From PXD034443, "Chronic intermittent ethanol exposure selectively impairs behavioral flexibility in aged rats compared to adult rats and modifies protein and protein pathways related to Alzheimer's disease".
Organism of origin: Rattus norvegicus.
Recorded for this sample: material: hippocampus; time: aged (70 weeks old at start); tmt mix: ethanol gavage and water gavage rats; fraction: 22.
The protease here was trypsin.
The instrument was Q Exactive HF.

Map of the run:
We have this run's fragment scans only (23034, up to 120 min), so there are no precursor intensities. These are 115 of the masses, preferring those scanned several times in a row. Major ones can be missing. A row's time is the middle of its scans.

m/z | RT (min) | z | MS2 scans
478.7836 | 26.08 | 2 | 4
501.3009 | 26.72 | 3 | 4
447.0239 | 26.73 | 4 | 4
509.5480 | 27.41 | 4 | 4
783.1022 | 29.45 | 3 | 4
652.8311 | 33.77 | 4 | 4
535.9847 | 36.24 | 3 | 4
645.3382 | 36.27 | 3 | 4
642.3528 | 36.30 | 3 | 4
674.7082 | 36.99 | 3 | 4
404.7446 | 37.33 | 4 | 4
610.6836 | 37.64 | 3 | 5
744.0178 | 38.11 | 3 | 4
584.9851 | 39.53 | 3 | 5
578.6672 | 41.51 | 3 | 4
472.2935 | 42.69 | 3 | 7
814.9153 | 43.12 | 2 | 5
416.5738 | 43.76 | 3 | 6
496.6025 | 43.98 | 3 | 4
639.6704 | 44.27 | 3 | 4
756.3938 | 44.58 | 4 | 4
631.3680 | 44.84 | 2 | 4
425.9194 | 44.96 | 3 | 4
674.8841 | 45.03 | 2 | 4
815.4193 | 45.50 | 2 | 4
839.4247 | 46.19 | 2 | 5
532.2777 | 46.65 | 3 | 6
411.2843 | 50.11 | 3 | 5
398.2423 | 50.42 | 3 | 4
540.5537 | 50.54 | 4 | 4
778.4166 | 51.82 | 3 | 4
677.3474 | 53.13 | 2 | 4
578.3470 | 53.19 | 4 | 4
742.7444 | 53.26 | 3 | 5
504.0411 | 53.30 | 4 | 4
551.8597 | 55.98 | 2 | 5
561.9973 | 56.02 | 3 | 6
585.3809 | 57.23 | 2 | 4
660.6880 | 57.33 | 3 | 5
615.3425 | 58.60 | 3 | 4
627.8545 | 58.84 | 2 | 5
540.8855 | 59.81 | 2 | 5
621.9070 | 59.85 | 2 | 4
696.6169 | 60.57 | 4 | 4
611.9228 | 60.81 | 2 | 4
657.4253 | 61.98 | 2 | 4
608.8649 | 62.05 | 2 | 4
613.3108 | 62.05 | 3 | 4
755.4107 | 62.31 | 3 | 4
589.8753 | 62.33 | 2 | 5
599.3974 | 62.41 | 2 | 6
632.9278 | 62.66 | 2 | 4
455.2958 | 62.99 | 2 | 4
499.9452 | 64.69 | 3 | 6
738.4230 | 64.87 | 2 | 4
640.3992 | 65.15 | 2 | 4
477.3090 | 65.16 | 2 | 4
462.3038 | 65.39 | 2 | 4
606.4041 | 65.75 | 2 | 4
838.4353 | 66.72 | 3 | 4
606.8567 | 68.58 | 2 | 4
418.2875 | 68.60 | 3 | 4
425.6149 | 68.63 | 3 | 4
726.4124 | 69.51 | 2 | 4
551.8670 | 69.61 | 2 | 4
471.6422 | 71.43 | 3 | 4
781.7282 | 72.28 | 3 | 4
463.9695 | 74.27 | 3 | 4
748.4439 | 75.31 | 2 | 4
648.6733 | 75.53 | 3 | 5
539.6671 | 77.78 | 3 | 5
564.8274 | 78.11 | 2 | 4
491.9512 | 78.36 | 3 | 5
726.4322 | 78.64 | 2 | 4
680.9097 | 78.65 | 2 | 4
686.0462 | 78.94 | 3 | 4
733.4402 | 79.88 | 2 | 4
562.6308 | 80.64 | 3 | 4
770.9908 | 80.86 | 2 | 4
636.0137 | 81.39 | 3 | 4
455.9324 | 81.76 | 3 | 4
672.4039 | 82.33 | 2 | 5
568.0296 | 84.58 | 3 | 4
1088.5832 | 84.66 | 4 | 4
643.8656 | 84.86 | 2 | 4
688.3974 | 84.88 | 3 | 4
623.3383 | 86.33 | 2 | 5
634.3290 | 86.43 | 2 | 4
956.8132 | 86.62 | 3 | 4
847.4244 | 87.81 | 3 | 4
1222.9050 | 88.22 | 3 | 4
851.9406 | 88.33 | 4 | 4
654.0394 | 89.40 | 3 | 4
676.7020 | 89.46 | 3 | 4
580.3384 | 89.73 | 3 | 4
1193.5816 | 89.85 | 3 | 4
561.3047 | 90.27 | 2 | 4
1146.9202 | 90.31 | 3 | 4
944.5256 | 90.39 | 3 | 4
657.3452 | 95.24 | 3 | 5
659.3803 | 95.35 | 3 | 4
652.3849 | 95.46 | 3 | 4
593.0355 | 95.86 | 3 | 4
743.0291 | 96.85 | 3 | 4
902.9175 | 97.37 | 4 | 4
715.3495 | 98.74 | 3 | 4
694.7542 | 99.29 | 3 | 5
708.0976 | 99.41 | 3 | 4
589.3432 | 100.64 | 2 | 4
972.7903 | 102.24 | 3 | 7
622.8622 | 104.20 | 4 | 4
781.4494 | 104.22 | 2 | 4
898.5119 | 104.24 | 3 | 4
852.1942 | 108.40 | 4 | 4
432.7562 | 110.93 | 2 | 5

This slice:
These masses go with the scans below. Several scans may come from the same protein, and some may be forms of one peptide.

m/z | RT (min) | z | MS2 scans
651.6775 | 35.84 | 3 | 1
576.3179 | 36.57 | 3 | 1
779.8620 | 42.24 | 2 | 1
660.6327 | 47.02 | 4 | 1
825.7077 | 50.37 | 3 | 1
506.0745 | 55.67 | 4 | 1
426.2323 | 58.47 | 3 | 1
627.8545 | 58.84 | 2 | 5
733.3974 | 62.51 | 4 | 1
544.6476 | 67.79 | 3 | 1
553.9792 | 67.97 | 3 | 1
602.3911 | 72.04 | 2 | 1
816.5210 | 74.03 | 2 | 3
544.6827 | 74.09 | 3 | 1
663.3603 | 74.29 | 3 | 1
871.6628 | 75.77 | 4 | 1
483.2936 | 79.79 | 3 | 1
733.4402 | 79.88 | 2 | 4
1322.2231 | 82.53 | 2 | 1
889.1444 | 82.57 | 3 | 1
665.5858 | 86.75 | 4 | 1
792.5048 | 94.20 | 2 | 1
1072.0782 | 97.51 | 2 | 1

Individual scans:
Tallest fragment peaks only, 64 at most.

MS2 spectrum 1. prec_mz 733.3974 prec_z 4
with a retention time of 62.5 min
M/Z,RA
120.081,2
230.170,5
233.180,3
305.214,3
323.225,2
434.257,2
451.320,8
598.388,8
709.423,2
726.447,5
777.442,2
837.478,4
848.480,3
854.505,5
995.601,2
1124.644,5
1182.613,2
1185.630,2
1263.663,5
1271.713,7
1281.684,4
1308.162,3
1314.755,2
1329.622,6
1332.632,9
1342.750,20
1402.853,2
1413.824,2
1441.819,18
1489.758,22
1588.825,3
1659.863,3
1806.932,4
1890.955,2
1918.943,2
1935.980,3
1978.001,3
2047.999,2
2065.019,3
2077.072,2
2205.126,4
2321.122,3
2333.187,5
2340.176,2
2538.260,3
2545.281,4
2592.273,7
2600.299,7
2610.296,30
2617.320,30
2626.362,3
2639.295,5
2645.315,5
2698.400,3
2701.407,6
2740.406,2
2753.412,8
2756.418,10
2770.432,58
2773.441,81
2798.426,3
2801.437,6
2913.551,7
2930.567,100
Top candidate: [TMTpro]-EK[TMTpro]EEFAVPENSSVQQFK[TMTpro], carrying a sodium ion in place of a proton (+21.982 Da) at an undetermined site [0.90]
Fragment matches:
451.320	y1
598.388	y2
726.447	y3
854.505	y4
1489.758	y10
1588.825	y11
1659.863	y12
1806.932	y13
1935.980	y14
2065.019	y15
434.257	b1
995.601	b3
1124.644	b4
1271.713	b5
1342.750	b6
1441.819	b7
1890.955	b11
1978.001	b12
2077.072	b13
2205.126	b14
2333.187	b15
709.423	y3-NH3
837.478	y4-NH3
1918.943	y14-NH3
2047.999	y15-NH3
1314.755	a6
1413.824	a7
2930.567	precursor
120.081	F immonium
305.214	cleaved tag

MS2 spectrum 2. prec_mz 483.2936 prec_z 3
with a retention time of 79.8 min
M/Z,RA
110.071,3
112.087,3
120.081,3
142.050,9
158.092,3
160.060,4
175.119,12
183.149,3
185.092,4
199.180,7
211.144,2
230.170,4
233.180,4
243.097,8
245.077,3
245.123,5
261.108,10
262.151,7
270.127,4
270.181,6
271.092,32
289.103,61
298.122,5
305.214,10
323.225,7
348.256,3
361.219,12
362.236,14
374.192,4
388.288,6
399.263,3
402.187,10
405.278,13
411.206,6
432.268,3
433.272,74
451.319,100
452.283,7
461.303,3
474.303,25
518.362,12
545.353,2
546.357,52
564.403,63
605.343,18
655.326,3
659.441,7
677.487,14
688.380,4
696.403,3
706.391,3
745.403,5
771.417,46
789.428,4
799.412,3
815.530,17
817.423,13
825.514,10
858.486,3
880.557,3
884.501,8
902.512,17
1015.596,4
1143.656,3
Top candidate: [TMTpro]-GAILT[Dehydrated]TMLVSR [0.80] or [TMTpro]-GAILTT[Dehydrated]MLVSR [0.10]
Fragment matches (top candidate):
175.119	y1
262.151	y2
361.219	y3
474.303	y4
605.343	y5
706.391	y6
789.428	y7
902.512	y8
1015.596	y9
362.236	b1
433.272	b2
546.357	b3
659.441	b4
158.092	y1-NH3
245.123	y2-NH3
688.380	y6-H2O
771.417	y7-H2O
884.501	y8-H2O
825.514	b6-H2O
405.278	a2
518.362	a3
185.092	int. T[Dehydrated]T
112.087	R-NH3 immonium
305.214	cleaved tag

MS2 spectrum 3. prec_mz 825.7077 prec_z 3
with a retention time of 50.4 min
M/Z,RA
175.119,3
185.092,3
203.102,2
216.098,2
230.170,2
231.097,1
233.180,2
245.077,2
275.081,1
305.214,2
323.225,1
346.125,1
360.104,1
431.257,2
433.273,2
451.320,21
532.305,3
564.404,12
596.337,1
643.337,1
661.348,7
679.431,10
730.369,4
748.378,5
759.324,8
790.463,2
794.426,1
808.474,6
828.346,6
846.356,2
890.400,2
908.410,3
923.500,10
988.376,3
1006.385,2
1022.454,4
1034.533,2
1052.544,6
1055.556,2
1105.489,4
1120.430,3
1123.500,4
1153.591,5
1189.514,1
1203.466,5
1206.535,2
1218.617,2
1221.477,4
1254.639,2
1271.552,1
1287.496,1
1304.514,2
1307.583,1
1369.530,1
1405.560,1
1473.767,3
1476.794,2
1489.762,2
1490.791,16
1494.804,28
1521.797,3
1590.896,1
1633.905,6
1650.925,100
Top candidate: [TMTpro]-GS[Phospho]TESC[Carbamidomethyl]NTTTEDEDLK[TMTpro] [0.90] or [TMTpro]-GST[Phospho]ESC[Carbamidomethyl]NTTTEDEDLK[TMTpro] [0.10]
Fragment matches (top candidate):
451.320	y1
564.404	y2
679.431	y3
808.474	y4
923.500	y5
1052.544	y6
1153.591	y7
1254.639	y8
759.324	b4
846.356	b5
1006.385	b6
1120.430	b7
1221.477	b8
790.463	y4-H2O
1034.533	y6-H2O
431.257	b2-H3PO4
532.305	b3-H3PO4
661.348	b4-H3PO4
748.378	b5-H3PO4
828.346	b5-H2O
908.410	b6-H3PO4
988.376	b6-H2O
1022.454	b7-H3PO4
1123.500	b8-H3PO4
1203.466	b8-H2O
1304.514	b9-H2O
1405.560	b10-H2O
185.092	int. TT-H2O
203.102	int. TT
216.098	int. NT
231.097	int. TE
245.077	int. ED
275.081	int. C[Carbamidomethyl]N
346.125	int. TED
360.104	int. DED
305.214	cleaved tag

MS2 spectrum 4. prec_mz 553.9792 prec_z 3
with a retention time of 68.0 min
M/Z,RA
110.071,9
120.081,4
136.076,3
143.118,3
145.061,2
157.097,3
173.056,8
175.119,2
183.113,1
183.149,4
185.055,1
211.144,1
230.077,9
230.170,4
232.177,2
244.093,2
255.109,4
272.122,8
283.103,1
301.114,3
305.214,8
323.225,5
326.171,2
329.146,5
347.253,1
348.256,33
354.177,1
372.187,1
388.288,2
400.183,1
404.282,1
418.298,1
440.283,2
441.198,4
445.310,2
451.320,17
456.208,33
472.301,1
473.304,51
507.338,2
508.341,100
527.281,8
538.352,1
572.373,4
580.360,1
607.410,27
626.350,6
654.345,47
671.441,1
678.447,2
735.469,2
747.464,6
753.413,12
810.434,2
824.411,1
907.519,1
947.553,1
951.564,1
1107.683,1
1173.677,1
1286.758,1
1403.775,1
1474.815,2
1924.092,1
Top candidate: [TMTpro]-C[Trioxidation]VVVGDGAVGK[TMTpro] [0.90]
Fragment matches:
451.320	y1
508.341	y2
607.410	y3
678.447	y4
735.469	y5
907.519	y7
456.208	b1
654.345	b3
753.413	b4
810.434	b5
527.281	a2
626.350	a3
145.061	int. GD-CO
157.097	int. VG
173.056	int. GD
230.077	int. GDG
244.093	int. DGA
272.122	int. VGD
301.114	int. GDGA
329.146	int. VGDG
305.214	cleaved tag

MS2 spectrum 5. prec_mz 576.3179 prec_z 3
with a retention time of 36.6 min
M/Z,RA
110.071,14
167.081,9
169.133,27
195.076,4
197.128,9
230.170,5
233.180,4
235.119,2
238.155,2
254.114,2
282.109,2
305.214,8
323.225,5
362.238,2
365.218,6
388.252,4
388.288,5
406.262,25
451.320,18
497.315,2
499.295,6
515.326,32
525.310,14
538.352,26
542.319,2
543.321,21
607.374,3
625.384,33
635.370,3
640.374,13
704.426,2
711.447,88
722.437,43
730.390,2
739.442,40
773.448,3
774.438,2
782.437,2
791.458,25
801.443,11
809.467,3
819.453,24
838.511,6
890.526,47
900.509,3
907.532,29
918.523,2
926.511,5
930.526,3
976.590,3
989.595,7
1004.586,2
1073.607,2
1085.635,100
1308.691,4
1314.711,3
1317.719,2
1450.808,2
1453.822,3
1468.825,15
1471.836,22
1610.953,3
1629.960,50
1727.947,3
Top candidate: [TMTpro]-THPVVS[Phospho]PSSK[TMTpro] [0.99]
Fragment matches:
451.320	y1
538.352	y2
625.384	y3
722.437	y4
406.262	b1
543.321	b2
640.374	b3
739.442	b4
838.511	b5
607.374	y3-H2O
704.426	y4-H2O
791.458	y5-H3PO4
890.526	y6-H3PO4
989.595	y7-H3PO4
525.310	b2-H2O
907.532	b6-H3PO4
1004.586	b7-H3PO4
515.326	a2
711.447	a4
169.133	int. PV-CO
197.128	int. PV
235.119	int. HP
110.071	H immonium
305.214	cleaved tag

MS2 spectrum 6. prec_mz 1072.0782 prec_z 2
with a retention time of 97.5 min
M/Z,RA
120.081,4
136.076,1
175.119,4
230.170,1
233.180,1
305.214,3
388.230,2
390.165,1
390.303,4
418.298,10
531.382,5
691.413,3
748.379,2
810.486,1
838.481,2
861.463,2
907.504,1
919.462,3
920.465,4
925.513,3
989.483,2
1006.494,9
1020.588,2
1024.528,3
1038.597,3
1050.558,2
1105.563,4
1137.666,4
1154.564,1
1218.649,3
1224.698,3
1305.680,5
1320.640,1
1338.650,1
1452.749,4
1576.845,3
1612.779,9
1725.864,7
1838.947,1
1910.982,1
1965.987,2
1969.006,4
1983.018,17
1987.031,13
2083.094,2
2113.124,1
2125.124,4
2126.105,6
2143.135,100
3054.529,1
Top candidate: [TMTpro]-LIC[Carbamidomethyl]FSLVSPASFENVR [0.99]
Fragment matches:
175.119	y1
388.230	y3
919.462	y8
1006.494	y9
1105.563	y10
1218.649	y11
1305.680	y12
1452.749	y13
1612.779	y14
1725.864	y15
418.298	b1
531.382	b2
691.413	b3
838.481	b4
925.513	b5
1038.597	b6
1137.666	b7
1224.698	b8
907.504	b5-H2O
1020.588	b6-H2O
390.303	a1
810.486	a4
120.081	F immonium
305.214	cleaved tag

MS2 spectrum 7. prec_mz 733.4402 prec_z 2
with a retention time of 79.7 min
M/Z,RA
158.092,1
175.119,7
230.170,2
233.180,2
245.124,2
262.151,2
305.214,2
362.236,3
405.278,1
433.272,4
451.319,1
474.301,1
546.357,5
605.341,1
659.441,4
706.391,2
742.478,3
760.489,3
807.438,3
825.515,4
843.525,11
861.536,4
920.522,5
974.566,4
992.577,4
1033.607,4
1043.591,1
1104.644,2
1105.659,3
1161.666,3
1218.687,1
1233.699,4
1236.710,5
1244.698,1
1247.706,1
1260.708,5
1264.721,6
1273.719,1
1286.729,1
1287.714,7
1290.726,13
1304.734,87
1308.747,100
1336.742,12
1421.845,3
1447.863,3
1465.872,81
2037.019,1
Top candidate: [TMTpro]-GAILTTMLVSR [0.99]
Fragment matches:
175.119	y1
262.151	y2
474.301	y4
605.341	y5
706.391	y6
807.438	y7
920.522	y8
1033.607	y9
1104.644	y10
362.236	b1
433.272	b2
546.357	b3
659.441	b4
760.489	b5
861.536	b6
992.577	b7
1105.659	b8
158.092	y1-NH3
245.124	y2-NH3
742.478	b5-H2O
843.525	b6-H2O
974.566	b7-H2O
405.278	a2
1465.872	precursor
305.214	cleaved tag

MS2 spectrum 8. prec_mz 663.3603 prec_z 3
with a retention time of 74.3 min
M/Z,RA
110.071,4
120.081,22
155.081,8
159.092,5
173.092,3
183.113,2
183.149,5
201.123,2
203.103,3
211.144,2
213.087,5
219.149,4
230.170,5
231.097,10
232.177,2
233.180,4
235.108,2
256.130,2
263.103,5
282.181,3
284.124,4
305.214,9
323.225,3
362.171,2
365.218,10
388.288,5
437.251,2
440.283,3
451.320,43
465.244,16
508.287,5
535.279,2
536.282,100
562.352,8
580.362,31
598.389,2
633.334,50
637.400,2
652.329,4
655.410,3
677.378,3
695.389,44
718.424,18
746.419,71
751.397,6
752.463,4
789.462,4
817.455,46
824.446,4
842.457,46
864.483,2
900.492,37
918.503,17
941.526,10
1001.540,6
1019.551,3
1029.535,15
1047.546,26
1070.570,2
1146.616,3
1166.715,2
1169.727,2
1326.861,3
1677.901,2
Top candidate: [TMTpro]-C[Carbamidomethyl]APLATEVFDEK[TMTpro] [0.99]
Fragment matches:
451.320	y1
580.362	y2
695.389	y3
842.457	y4
941.526	y5
1070.570	y6
465.244	b1
536.282	b2
633.334	b3
746.419	b4
817.455	b5
918.503	b6
1047.546	b7
1146.616	b8
562.352	y2-H2O
677.378	y3-H2O
824.446	y4-H2O
900.492	b6-H2O
1029.535	b7-H2O
437.251	a1
508.287	a2
718.424	a4
789.462	a5
1019.551	a7
155.081	int. AT-H2O
173.092	int. AT
183.149	int. PL-CO
203.103	int. TE-CO
211.144	int. PL
213.087	int. TE-H2O
231.097	int. TE
235.108	int. FD-CO
263.103	int. FD
282.181	int. APL
362.171	int. VFD
120.081	F immonium
305.214	cleaved tag

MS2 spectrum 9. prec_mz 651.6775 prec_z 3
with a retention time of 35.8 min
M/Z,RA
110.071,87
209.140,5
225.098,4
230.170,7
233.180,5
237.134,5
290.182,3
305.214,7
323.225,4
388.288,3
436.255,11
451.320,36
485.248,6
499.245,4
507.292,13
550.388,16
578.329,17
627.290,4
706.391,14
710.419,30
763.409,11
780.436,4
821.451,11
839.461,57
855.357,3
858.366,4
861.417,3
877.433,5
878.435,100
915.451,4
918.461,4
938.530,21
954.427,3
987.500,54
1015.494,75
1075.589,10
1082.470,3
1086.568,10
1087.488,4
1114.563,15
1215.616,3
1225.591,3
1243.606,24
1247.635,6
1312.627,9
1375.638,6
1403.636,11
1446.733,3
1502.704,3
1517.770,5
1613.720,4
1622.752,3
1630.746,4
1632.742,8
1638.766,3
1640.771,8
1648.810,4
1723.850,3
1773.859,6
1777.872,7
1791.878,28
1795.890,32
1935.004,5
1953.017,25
Top candidate: [TMTpro]-MAAQGDHVEC[Carbamidomethyl]VK[TMTpro] [0.99]
Fragment matches:
451.320	y1
550.388	y2
710.419	y3
839.461	y4
938.530	y5
1075.589	y6
1247.635	y8
1446.733	y10
1517.770	y11
436.255	b1
507.292	b2
578.329	b3
706.391	b4
763.409	b5
878.435	b6
1015.494	b7
1114.563	b8
1243.606	b9
1403.636	b10
1502.704	b11
821.451	y4-H2O
861.417	b6-NH3
499.245	b7-H2O²⁺
1225.591	b9-H2O
987.500	a7
1086.568	a8
1215.616	a9
1375.638	a10
1953.017	precursor
209.140	int. HV-CO
237.134	int. HV
110.071	H immonium
305.214	cleaved tag

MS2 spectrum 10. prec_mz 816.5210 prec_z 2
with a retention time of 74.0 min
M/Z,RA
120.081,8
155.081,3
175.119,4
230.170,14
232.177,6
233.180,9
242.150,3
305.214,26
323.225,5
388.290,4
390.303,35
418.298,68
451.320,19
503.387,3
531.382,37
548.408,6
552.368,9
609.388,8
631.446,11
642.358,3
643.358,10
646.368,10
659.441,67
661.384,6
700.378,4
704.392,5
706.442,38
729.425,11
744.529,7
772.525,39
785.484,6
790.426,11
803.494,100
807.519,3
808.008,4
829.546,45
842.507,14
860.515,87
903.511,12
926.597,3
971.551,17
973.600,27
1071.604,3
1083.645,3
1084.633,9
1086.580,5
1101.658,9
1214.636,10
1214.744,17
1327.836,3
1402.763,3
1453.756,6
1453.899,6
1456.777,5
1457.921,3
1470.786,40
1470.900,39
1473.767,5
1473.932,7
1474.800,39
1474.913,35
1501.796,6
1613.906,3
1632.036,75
Top candidate: [TMTpro]-ILQLGPPGTK[TMTpro] [0.99]
Fragment matches:
451.320	y1
552.368	y2
609.388	y3
706.442	y4
803.494	y5
860.515	y6
973.600	y7
1101.658	y8
1214.744	y9
418.298	b1
531.382	b2
659.441	b3
772.525	b4
829.546	b5
926.597	b6
785.484	y5-H2O
842.507	y6-H2O
1083.645	y8-H2O
1084.633	y8-NH3
390.303	a1
503.387	a2
631.446	a3
744.529	a4
807.519	precursor-H2O²⁺
808.008	precursor-NH3²⁺
1632.036	precursor
155.081	int. GP
242.150	int. LQ
305.214	cleaved tag

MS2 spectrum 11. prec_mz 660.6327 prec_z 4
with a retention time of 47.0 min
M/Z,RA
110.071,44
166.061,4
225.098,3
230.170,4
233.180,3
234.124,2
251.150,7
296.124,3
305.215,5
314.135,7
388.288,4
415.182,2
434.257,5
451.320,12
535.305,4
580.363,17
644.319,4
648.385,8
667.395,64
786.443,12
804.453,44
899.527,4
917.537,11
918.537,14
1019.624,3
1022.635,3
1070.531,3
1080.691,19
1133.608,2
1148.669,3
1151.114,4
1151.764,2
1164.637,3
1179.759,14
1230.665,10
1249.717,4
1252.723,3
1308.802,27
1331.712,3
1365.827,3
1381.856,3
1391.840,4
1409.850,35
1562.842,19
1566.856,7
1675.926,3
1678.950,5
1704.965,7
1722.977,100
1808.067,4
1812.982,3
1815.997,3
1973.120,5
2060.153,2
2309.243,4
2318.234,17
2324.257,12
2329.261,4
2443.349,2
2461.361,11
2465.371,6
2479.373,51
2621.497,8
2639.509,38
Top candidate: [TMTpro]-ETIK[TMTpro]VETPTDIHSEK[TMTpro] [0.99]
Fragment matches:
451.320	y1
580.363	y2
667.395	y3
804.453	y4
917.537	y5
1133.608	y7
1230.665	y8
1331.712	y9
434.257	b1
535.305	b2
648.385	b3
1080.691	b4
1179.759	b5
1308.802	b6
1409.850	b7
1722.977	b10
918.537	b11²⁺
1973.120	b12
2060.153	b13
786.443	y4-H2O
899.527	y5-H2O
1391.840	b7-H2O
1704.965	b10-H2O
1151.764	a5
1381.856	a7
2639.509	precursor
225.098	int. HS
251.150	int. IH
296.124	int. PTD-H2O
314.135	int. PTD
415.182	int. TPTD
110.071	H immonium
305.215	cleaved tag

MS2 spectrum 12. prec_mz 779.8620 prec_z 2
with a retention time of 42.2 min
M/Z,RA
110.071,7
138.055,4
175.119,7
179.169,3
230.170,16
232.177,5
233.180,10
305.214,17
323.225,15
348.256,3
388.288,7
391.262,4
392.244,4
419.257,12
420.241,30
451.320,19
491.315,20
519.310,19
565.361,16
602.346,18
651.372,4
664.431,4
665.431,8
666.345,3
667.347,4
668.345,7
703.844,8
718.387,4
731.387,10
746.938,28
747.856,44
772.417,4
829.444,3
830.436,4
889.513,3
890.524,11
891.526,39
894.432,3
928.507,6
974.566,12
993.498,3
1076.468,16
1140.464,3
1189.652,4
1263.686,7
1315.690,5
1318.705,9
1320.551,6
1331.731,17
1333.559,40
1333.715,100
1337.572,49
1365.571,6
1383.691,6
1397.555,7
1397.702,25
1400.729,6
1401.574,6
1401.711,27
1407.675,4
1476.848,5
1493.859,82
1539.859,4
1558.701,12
Top candidate: [TMTpro]-NPAMM[Oxidation]QEMMR [0.55] or [TMTpro]-NPAMMQEM[Oxidation]MR [0.15] or [TMTpro]-NPAMMQEMM[Oxidation]R [0.10] or something unlisted [0.20]
Fragment matches (top candidate):
175.119	y1
1140.464	y9
419.257	b1
718.387	b4
1076.468	y9-CH4SO
391.262	a1
305.214	cleaved tag

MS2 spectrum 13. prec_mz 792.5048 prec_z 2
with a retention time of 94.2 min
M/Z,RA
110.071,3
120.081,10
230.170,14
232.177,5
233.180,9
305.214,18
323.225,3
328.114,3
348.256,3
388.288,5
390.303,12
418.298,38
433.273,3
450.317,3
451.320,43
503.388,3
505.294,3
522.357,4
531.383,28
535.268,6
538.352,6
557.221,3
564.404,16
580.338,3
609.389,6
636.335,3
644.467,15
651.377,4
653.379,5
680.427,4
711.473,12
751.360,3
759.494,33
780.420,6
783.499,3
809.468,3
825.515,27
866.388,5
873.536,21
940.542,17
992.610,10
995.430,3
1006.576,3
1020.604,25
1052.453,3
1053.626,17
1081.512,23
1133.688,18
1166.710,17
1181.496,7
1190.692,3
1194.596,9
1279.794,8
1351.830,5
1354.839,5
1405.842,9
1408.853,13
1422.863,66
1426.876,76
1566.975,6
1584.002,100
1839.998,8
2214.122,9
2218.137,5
Top candidate: [TMTpro]-LLLDNFLK[TMTpro] [0.99]
Fragment matches:
451.320	y1
564.404	y2
711.473	y3
825.515	y4
940.542	y5
1053.626	y6
1166.710	y7
418.298	b1
531.383	b2
644.467	b3
759.494	b4
873.536	b5
1020.604	b6
1133.688	b7
390.303	a1
503.388	a2
992.610	a6
783.499	precursor-H2O²⁺
1584.002	precursor
120.081	F immonium
305.214	cleaved tag

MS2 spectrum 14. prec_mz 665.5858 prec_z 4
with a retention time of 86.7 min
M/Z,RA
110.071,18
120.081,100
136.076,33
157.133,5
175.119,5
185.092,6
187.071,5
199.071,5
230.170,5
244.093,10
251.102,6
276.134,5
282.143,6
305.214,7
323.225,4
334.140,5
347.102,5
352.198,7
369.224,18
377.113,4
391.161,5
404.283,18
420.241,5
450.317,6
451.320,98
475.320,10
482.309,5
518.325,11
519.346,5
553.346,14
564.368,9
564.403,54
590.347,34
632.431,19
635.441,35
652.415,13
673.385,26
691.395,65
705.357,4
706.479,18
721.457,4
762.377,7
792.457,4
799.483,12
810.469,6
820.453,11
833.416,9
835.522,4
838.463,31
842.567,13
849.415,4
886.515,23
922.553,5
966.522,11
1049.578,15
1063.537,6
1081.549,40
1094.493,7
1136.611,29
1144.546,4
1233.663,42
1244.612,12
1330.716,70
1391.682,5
Top candidate: [TMTpro]-VADTFQDYFGEC[Carbamidomethyl]SEAAIK[TMTpro] [0.99]
Fragment matches:
451.320	y1
564.403	y2
635.441	y3
706.479	y4
835.522	y5
922.553	y6
404.283	b1
475.320	b2
590.347	b3
691.395	b4
838.463	b5
966.522	b6
1081.549	b7
1244.612	b8
1391.682	b9
673.385	b4-H2O
820.453	b5-H2O
1063.537	b7-H2O
810.469	a5
187.071	int. AD
244.093	int. QD
276.134	int. FQ
334.140	int. FGE
347.102	int. GEC[Carbamidomethyl]
377.113	int. EC[Carbamidomethyl]S
391.161	int. FQD
120.081	F immonium
136.076	Y immonium
305.214	cleaved tag

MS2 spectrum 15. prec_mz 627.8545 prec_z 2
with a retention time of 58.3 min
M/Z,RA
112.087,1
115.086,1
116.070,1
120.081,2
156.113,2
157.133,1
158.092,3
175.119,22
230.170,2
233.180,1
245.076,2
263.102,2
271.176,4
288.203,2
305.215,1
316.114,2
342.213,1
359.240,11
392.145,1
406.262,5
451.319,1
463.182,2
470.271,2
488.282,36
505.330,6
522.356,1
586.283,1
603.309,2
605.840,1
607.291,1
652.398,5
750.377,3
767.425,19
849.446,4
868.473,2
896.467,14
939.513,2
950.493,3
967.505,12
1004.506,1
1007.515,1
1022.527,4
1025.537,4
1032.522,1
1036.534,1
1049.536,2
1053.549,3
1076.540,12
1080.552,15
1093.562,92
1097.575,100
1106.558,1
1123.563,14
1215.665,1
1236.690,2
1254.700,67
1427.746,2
Top candidate: [TMTpro]-TVFDEAIR [0.99]
Fragment matches:
175.119	y1
288.203	y2
359.240	y3
488.282	y4
603.309	y5
750.377	y6
849.446	y7
406.262	b1
505.330	b2
652.398	b3
767.425	b4
896.467	b5
967.505	b6
158.092	y1-NH3
271.176	y2-NH3
342.213	y3-NH3
470.271	y4-H2O
586.283	y5-NH3
868.473	a5
939.513	a6
1254.700	precursor
316.114	int. DEA
392.145	int. FDE
463.182	int. FDEA
112.087	R-NH3 immonium
120.081	F immonium
305.215	cleaved tag

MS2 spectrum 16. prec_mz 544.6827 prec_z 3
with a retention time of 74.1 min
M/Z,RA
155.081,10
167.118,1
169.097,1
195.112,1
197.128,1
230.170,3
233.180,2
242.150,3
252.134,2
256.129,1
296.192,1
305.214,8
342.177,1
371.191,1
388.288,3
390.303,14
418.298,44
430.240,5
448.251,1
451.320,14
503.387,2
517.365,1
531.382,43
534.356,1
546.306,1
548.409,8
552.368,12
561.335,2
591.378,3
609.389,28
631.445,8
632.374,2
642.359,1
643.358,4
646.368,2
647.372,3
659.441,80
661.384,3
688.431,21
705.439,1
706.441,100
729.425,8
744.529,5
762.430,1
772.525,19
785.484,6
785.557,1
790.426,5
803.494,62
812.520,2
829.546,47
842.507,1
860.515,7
Same neutral mass as scan 10, at another charge and at about the same time. Recurring here: scan 10's b4, b5, y1, y2, y3, y4, y5 and y6.
Top candidate: [TMTpro]-ILQLGPPGTK[TMTpro] [0.99]
Fragment matches:
451.320	y1
552.368	y2
609.389	y3
706.441	y4
803.494	y5
860.515	y6
418.298	b1
531.382	b2
659.441	b3
772.525	b4
829.546	b5
534.356	y2-H2O
591.378	y3-H2O
296.192	y3-H2O²⁺
688.431	y4-H2O
785.484	y5-H2O
842.507	y6-H2O
812.520	b5-NH3
390.303	a1
503.387	a2
631.445	a3
744.529	a4
155.081	int. GP
167.118	int. PP-CO
195.112	int. PP
242.150	int. LQ
252.134	int. GPP
256.129	int. PGT
305.214	cleaved tag

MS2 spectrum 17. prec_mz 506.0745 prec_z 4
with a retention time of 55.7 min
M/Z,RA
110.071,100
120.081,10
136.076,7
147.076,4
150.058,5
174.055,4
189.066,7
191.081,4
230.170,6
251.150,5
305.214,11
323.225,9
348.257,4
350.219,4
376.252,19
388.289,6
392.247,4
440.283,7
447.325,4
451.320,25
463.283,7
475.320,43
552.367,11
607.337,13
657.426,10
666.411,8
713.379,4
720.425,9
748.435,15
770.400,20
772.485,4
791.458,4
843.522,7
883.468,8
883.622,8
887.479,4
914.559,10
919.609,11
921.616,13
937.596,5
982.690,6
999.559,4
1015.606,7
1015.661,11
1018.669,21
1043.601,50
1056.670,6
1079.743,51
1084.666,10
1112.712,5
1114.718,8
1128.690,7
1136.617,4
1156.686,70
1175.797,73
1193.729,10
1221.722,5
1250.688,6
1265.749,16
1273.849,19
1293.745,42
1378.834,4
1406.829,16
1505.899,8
Top candidate: [TMTpro]-AVLC[Carbamidomethyl]PPPVK[TMTpro]K[TMTpro] [0.99]
Fragment matches:
451.320	y1
883.622	y2
982.690	y3
1079.743	y4
1273.849	y6
376.252	b1
475.320	b2
748.435	b4
348.257	a1
447.325	a2
305.214	cleaved tag

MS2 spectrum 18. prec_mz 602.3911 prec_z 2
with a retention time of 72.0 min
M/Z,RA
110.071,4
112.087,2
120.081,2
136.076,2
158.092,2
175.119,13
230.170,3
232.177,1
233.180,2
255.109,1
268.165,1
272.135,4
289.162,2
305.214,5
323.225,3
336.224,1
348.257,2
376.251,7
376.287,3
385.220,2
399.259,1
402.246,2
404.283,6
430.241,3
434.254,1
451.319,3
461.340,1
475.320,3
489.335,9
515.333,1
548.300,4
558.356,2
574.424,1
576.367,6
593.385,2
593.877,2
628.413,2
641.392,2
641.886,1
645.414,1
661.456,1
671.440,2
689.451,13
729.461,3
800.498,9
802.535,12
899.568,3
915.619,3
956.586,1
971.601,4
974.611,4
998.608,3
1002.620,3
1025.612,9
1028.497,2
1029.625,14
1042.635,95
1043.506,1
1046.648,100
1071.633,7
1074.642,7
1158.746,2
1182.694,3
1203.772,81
Top candidate: [TMTpro]-VATLLLNR [0.99]
Fragment matches:
175.119	y1
289.162	y2
402.246	y3
515.333	y4
628.413	y5
729.461	y6
800.498	y7
404.283	b1
475.320	b2
576.367	b3
689.451	b4
802.535	b5
915.619	b6
158.092	y1-NH3
272.135	y2-NH3
385.220	y3-NH3
558.356	b3-H2O
671.440	b4-H2O
376.287	a1
661.456	a4
593.385	precursor-H2O²⁺
593.877	precursor-NH3²⁺
1203.772	precursor
112.087	R-NH3 immonium
305.214	cleaved tag

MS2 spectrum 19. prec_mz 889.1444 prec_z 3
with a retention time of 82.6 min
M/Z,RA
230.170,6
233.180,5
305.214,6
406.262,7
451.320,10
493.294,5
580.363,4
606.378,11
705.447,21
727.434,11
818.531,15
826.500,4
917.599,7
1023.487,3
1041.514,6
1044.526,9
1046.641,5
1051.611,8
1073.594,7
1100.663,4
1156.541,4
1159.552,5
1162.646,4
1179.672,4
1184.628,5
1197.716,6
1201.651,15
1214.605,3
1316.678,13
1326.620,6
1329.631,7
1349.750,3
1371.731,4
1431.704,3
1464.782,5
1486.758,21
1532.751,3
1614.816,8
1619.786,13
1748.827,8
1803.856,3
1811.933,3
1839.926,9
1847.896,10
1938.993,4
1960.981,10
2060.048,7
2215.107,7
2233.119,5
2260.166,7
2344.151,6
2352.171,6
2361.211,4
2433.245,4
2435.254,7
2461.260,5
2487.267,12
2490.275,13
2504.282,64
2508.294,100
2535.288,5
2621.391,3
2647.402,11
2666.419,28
Top candidate: [TMTpro]-TSLVIVESTDDQPQVFEK[TMTpro] + a sodium ion in place of a proton (+21.982 Da) (site open) [0.90]
Fragment matches:
451.320	y1
580.363	y2
727.434	y3
826.500	y4
1051.611	y6
1179.672	y7
1316.678	y8
1431.704	y9
1532.751	y10
1619.786	y11
1748.827	y12
1847.896	y13
1960.981	y14
2060.048	y15
2260.166	y17
406.262	b1
493.294	b2
606.378	b3
705.447	b4
818.531	b5
917.599	b6
1046.641	b7
1349.750	b10
1486.758	b11
1614.816	b12
1839.926	b14
1938.993	b15
2215.107	b17
1162.646	y7-NH3
1811.933	a14
305.214	cleaved tag

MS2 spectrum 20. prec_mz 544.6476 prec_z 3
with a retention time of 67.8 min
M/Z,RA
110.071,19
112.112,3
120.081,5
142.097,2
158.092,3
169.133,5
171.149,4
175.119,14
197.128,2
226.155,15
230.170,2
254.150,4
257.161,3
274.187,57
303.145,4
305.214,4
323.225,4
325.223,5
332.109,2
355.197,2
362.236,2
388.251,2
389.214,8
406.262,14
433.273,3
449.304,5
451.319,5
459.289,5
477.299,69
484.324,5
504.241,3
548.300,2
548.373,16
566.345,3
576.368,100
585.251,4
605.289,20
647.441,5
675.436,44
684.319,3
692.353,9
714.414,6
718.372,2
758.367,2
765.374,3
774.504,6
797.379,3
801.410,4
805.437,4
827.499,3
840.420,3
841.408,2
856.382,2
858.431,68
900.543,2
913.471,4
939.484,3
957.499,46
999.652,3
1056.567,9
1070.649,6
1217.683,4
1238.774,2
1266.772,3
Top candidate: [TMTpro]-GADSGLLTEPVIR [0.85] or something unlisted [0.15]
Fragment matches:
175.119	y1
484.324	y4
714.414	y6
827.499	y7
362.236	b1
433.273	b2
548.300	b3
692.353	b5
805.437	b6
158.092	y1-NH3
305.214	cleaved tag

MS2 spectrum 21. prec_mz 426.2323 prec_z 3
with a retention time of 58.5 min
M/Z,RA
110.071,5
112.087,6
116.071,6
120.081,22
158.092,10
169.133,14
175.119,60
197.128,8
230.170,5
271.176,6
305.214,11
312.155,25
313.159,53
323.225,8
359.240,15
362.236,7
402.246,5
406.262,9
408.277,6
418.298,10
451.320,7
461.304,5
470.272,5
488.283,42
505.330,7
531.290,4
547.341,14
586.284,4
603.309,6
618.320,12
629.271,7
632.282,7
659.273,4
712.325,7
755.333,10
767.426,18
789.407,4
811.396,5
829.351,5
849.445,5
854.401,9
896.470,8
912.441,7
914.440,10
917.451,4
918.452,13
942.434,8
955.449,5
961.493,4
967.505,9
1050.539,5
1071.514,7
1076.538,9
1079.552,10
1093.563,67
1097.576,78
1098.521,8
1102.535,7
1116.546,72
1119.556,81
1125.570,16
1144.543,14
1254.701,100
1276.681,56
Compared with scan 15, this peptide measures about 21.98 Da heavier. The peaks in common include that scan's b1, b2, y1, y3 and y4. Shifted by that mass: scan 15's b4 to 789.407, b5 to 918.452.
Top candidate: [TMTpro]-TVFDEAIR with a sodium ion in place of a proton (+21.982 Da); the site is not settled [0.90]
Fragment matches:
175.119	y1
359.240	y3
488.283	y4
406.262	b1
505.330	b2
789.407	b4
918.452	b5
158.092	y1-NH3
271.176	y2-NH3
470.272	y4-H2O
755.333	y6-NH3
854.401	y7-NH3
1276.681	precursor
112.087	R-NH3 immonium
120.081	F immonium
305.214	cleaved tag

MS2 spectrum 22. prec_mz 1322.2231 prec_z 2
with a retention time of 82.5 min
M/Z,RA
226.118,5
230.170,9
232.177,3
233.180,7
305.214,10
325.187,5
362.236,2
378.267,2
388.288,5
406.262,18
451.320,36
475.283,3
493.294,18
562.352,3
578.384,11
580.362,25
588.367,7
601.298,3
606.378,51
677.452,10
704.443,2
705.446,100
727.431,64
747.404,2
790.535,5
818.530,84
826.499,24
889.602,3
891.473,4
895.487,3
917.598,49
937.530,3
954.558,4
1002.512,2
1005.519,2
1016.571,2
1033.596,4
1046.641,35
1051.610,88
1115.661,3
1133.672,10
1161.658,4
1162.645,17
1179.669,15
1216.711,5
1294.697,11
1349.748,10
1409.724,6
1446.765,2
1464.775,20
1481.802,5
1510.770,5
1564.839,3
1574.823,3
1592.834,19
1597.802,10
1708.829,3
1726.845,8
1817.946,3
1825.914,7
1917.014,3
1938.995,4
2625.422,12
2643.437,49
Relative to scan 19, this peptide measures about 21.98 Da lighter. Recurring here: that scan's b7, b10, y1, y2, y3, y4, y6 and y7. Shifted by that mass: that scan's b11 to 1464.775, b12 to 1592.834, b14 to 1817.946, b15 to 1917.014, y8 to 1294.697.
Top candidate: [TMTpro]-TSLVIVESTDDQPQVFEK[TMTpro] [0.99]
Fragment matches:
451.320	y1
580.362	y2
727.431	y3
826.499	y4
954.558	y5
1051.610	y6
1179.669	y7
1294.697	y8
1409.724	y9
1510.770	y10
1597.802	y11
1726.845	y12
1825.914	y13
1938.995	y14
406.262	b1
493.294	b2
606.378	b3
705.446	b4
818.530	b5
917.598	b6
1046.641	b7
1133.672	b8
1349.748	b10
1464.775	b11
1592.834	b12
1817.946	b14
1917.014	b15
562.352	y2-H2O
937.530	y5-NH3
1033.596	y6-H2O
1161.658	y7-H2O
1162.645	y7-NH3
1708.829	y12-H2O
475.283	b2-H2O
588.367	b3-H2O
1115.661	b8-H2O
1216.711	b9-H2O
1446.765	b11-H2O
1574.823	b12-H2O
378.267	a1
578.384	a3
677.452	a4
790.535	a5
889.602	a6
1564.839	a12
2643.437	precursor
226.118	int. QP
325.187	int. PQV
601.298	int. PQVFE
305.214	cleaved tag

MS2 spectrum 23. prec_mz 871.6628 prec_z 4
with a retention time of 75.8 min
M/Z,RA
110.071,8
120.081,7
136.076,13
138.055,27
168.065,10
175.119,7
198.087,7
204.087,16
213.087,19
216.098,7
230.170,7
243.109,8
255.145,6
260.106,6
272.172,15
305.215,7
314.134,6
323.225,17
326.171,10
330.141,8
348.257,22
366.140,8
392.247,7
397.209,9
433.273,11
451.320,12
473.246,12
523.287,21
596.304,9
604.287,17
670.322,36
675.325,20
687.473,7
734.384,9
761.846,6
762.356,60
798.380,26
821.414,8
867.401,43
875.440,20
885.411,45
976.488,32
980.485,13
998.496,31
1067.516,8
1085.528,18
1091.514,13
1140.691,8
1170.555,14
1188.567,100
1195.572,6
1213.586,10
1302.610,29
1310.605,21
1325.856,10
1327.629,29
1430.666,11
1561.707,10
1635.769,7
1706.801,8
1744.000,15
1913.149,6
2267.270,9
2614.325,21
Top candidate: [TMTpro]-SMM[Oxidation]QSLSQNPDLAAQMQNPDTLSAMSNPR [0.95]
Fragment matches:
175.119	y1
272.172	y2
473.246	y4
604.287	y5
675.325	y6
762.356	y7
875.440	y8
976.488	y9
1091.514	y10
1188.567	y11
1302.610	y12
1430.666	y13
1561.707	y14
392.247	b1
523.287	b2
670.322	b3
798.380	b4
885.411	b5
998.496	b6
1085.528	b7
1213.586	b8
1327.629	b9
255.145	y2-NH3
1170.555	y11-H2O
734.384	b4-CH4SO
821.414	b5-CH4SO
980.485	b6-H2O
1067.516	b7-H2O
1195.572	b8-H2O
1310.605	b9-NH3
1635.769	b12-NH3
1706.801	b13-NH3
867.401	precursor-NH3⁴⁺
198.087	int. QS-H2O
213.087	int. PD
216.098	int. QS
243.109	int. QN
260.106	int. QM
314.134	int. PDT
326.171	int. PDL
330.141	int. SQN
397.209	int. PDLA
596.304	int. PDLAAQ
305.215	cleaved tag

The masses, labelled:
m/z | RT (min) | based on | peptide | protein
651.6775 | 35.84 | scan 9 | [TMTpro]-MAAQGDHVEC[Carbamidomethyl]VK[TMTpro] | Ank2
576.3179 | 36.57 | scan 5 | [TMTpro]-THPVVS[Phospho]PSSK[TMTpro] | Ank2
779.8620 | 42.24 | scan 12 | [TMTpro]-NPAMM[Oxidation]QEMMR (site uncertain) | Ubqln1
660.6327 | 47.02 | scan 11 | [TMTpro]-ETIK[TMTpro]VETPTDIHSEK[TMTpro] | Ank2
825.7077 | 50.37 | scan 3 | [TMTpro]-GS[Phospho]TESC[Carbamidomethyl]NTTTEDEDLK[TMTpro] (site uncertain) | Camk2g
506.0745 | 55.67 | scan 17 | [TMTpro]-AVLC[Carbamidomethyl]PPPVK[TMTpro]K[TMTpro] | Rac1
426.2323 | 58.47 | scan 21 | [TMTpro]-TVFDEAIR + a sodium ion in place of a proton (+21.982 Da) (site open) | Rac1
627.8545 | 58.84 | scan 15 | [TMTpro]-TVFDEAIR | Rac1
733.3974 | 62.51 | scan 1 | [TMTpro]-EK[TMTpro]EEFAVPENSSVQQFK[TMTpro] plus a sodium ion in place of a proton (+21.982 Da), site not determined | Ubqln1
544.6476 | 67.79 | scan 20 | [TMTpro]-GADSGLLTEPVIR | Ank2
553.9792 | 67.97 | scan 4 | [TMTpro]-C[Trioxidation]VVVGDGAVGK[TMTpro] | Rac1 (or a close relative)
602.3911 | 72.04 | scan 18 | [TMTpro]-VATLLLNR | Ank2
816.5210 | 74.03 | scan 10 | [TMTpro]-ILQLGPPGTK[TMTpro] | Ank2
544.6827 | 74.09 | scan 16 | [TMTpro]-ILQLGPPGTK[TMTpro] | Ank2
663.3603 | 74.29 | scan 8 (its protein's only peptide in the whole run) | [TMTpro]-C[Carbamidomethyl]APLATEVFDEK[TMTpro] | Akap12 (rests on one peptide)
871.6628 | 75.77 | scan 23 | [TMTpro]-SMM[Oxidation]QSLSQNPDLAAQMQNPDTLSAMSNPR | Ubqln1
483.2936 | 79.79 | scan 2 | [TMTpro]-GAILT[Dehydrated]TMLVSR (site uncertain) | Camk2g
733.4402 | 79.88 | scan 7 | [TMTpro]-GAILTTMLVSR | Camk2g
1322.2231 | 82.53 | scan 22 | [TMTpro]-TSLVIVESTDDQPQVFEK[TMTpro] | Ank2
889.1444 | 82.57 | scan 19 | [TMTpro]-TSLVIVESTDDQPQVFEK[TMTpro], carrying a sodium ion in place of a proton (+21.982 Da) at an undetermined site | Ank2
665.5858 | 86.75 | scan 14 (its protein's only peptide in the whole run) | [TMTpro]-VADTFQDYFGEC[Carbamidomethyl]SEAAIK[TMTpro] | Ap3m1 (rests on one peptide)
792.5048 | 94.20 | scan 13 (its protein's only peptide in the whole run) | [TMTpro]-LLLDNFLK[TMTpro] | Kif21b (rests on one peptide)
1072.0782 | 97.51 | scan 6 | [TMTpro]-LIC[Carbamidomethyl]FSLVSPASFENVR | Rac1

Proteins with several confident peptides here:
- Scans 1, 12 and 23: 3 peptides of Ubiquilin 1, isoform CRA_b (Ubqln1, A6KAL1). These scans cover residues 37-53, 235-244 and 396-424 of its 554 residues.
- Scans 2, 3 and 7: 2 peptides of Calcium/calmodulin-dependent protein kinase type II subunit gamma (Camk2g, P11730). These scans cover residues 302-312 and 378-393 of its 527 residues.
- Scans 4, 6, 15, 17 and 21: 4 peptides of Ras-related C3 botulinum toxin substrate 1 (Rac1, Q6RUV5). These scans cover residues 6-16, 79-94 and 167-184 of its 192 residues. 1 of the peptides could also come from a close relative.
- Scans 5, 9, 10, 11, 16, 18, 19, 20 and 22: 7 peptides of Ankyrin 2 (Ank2, A0A0G2KAS9). These scans cover residues 263-270, 353-364, 1078-1087, 1820-1829, 2280-2294, 2688-2700 and 3839-3856 of its 4013 residues.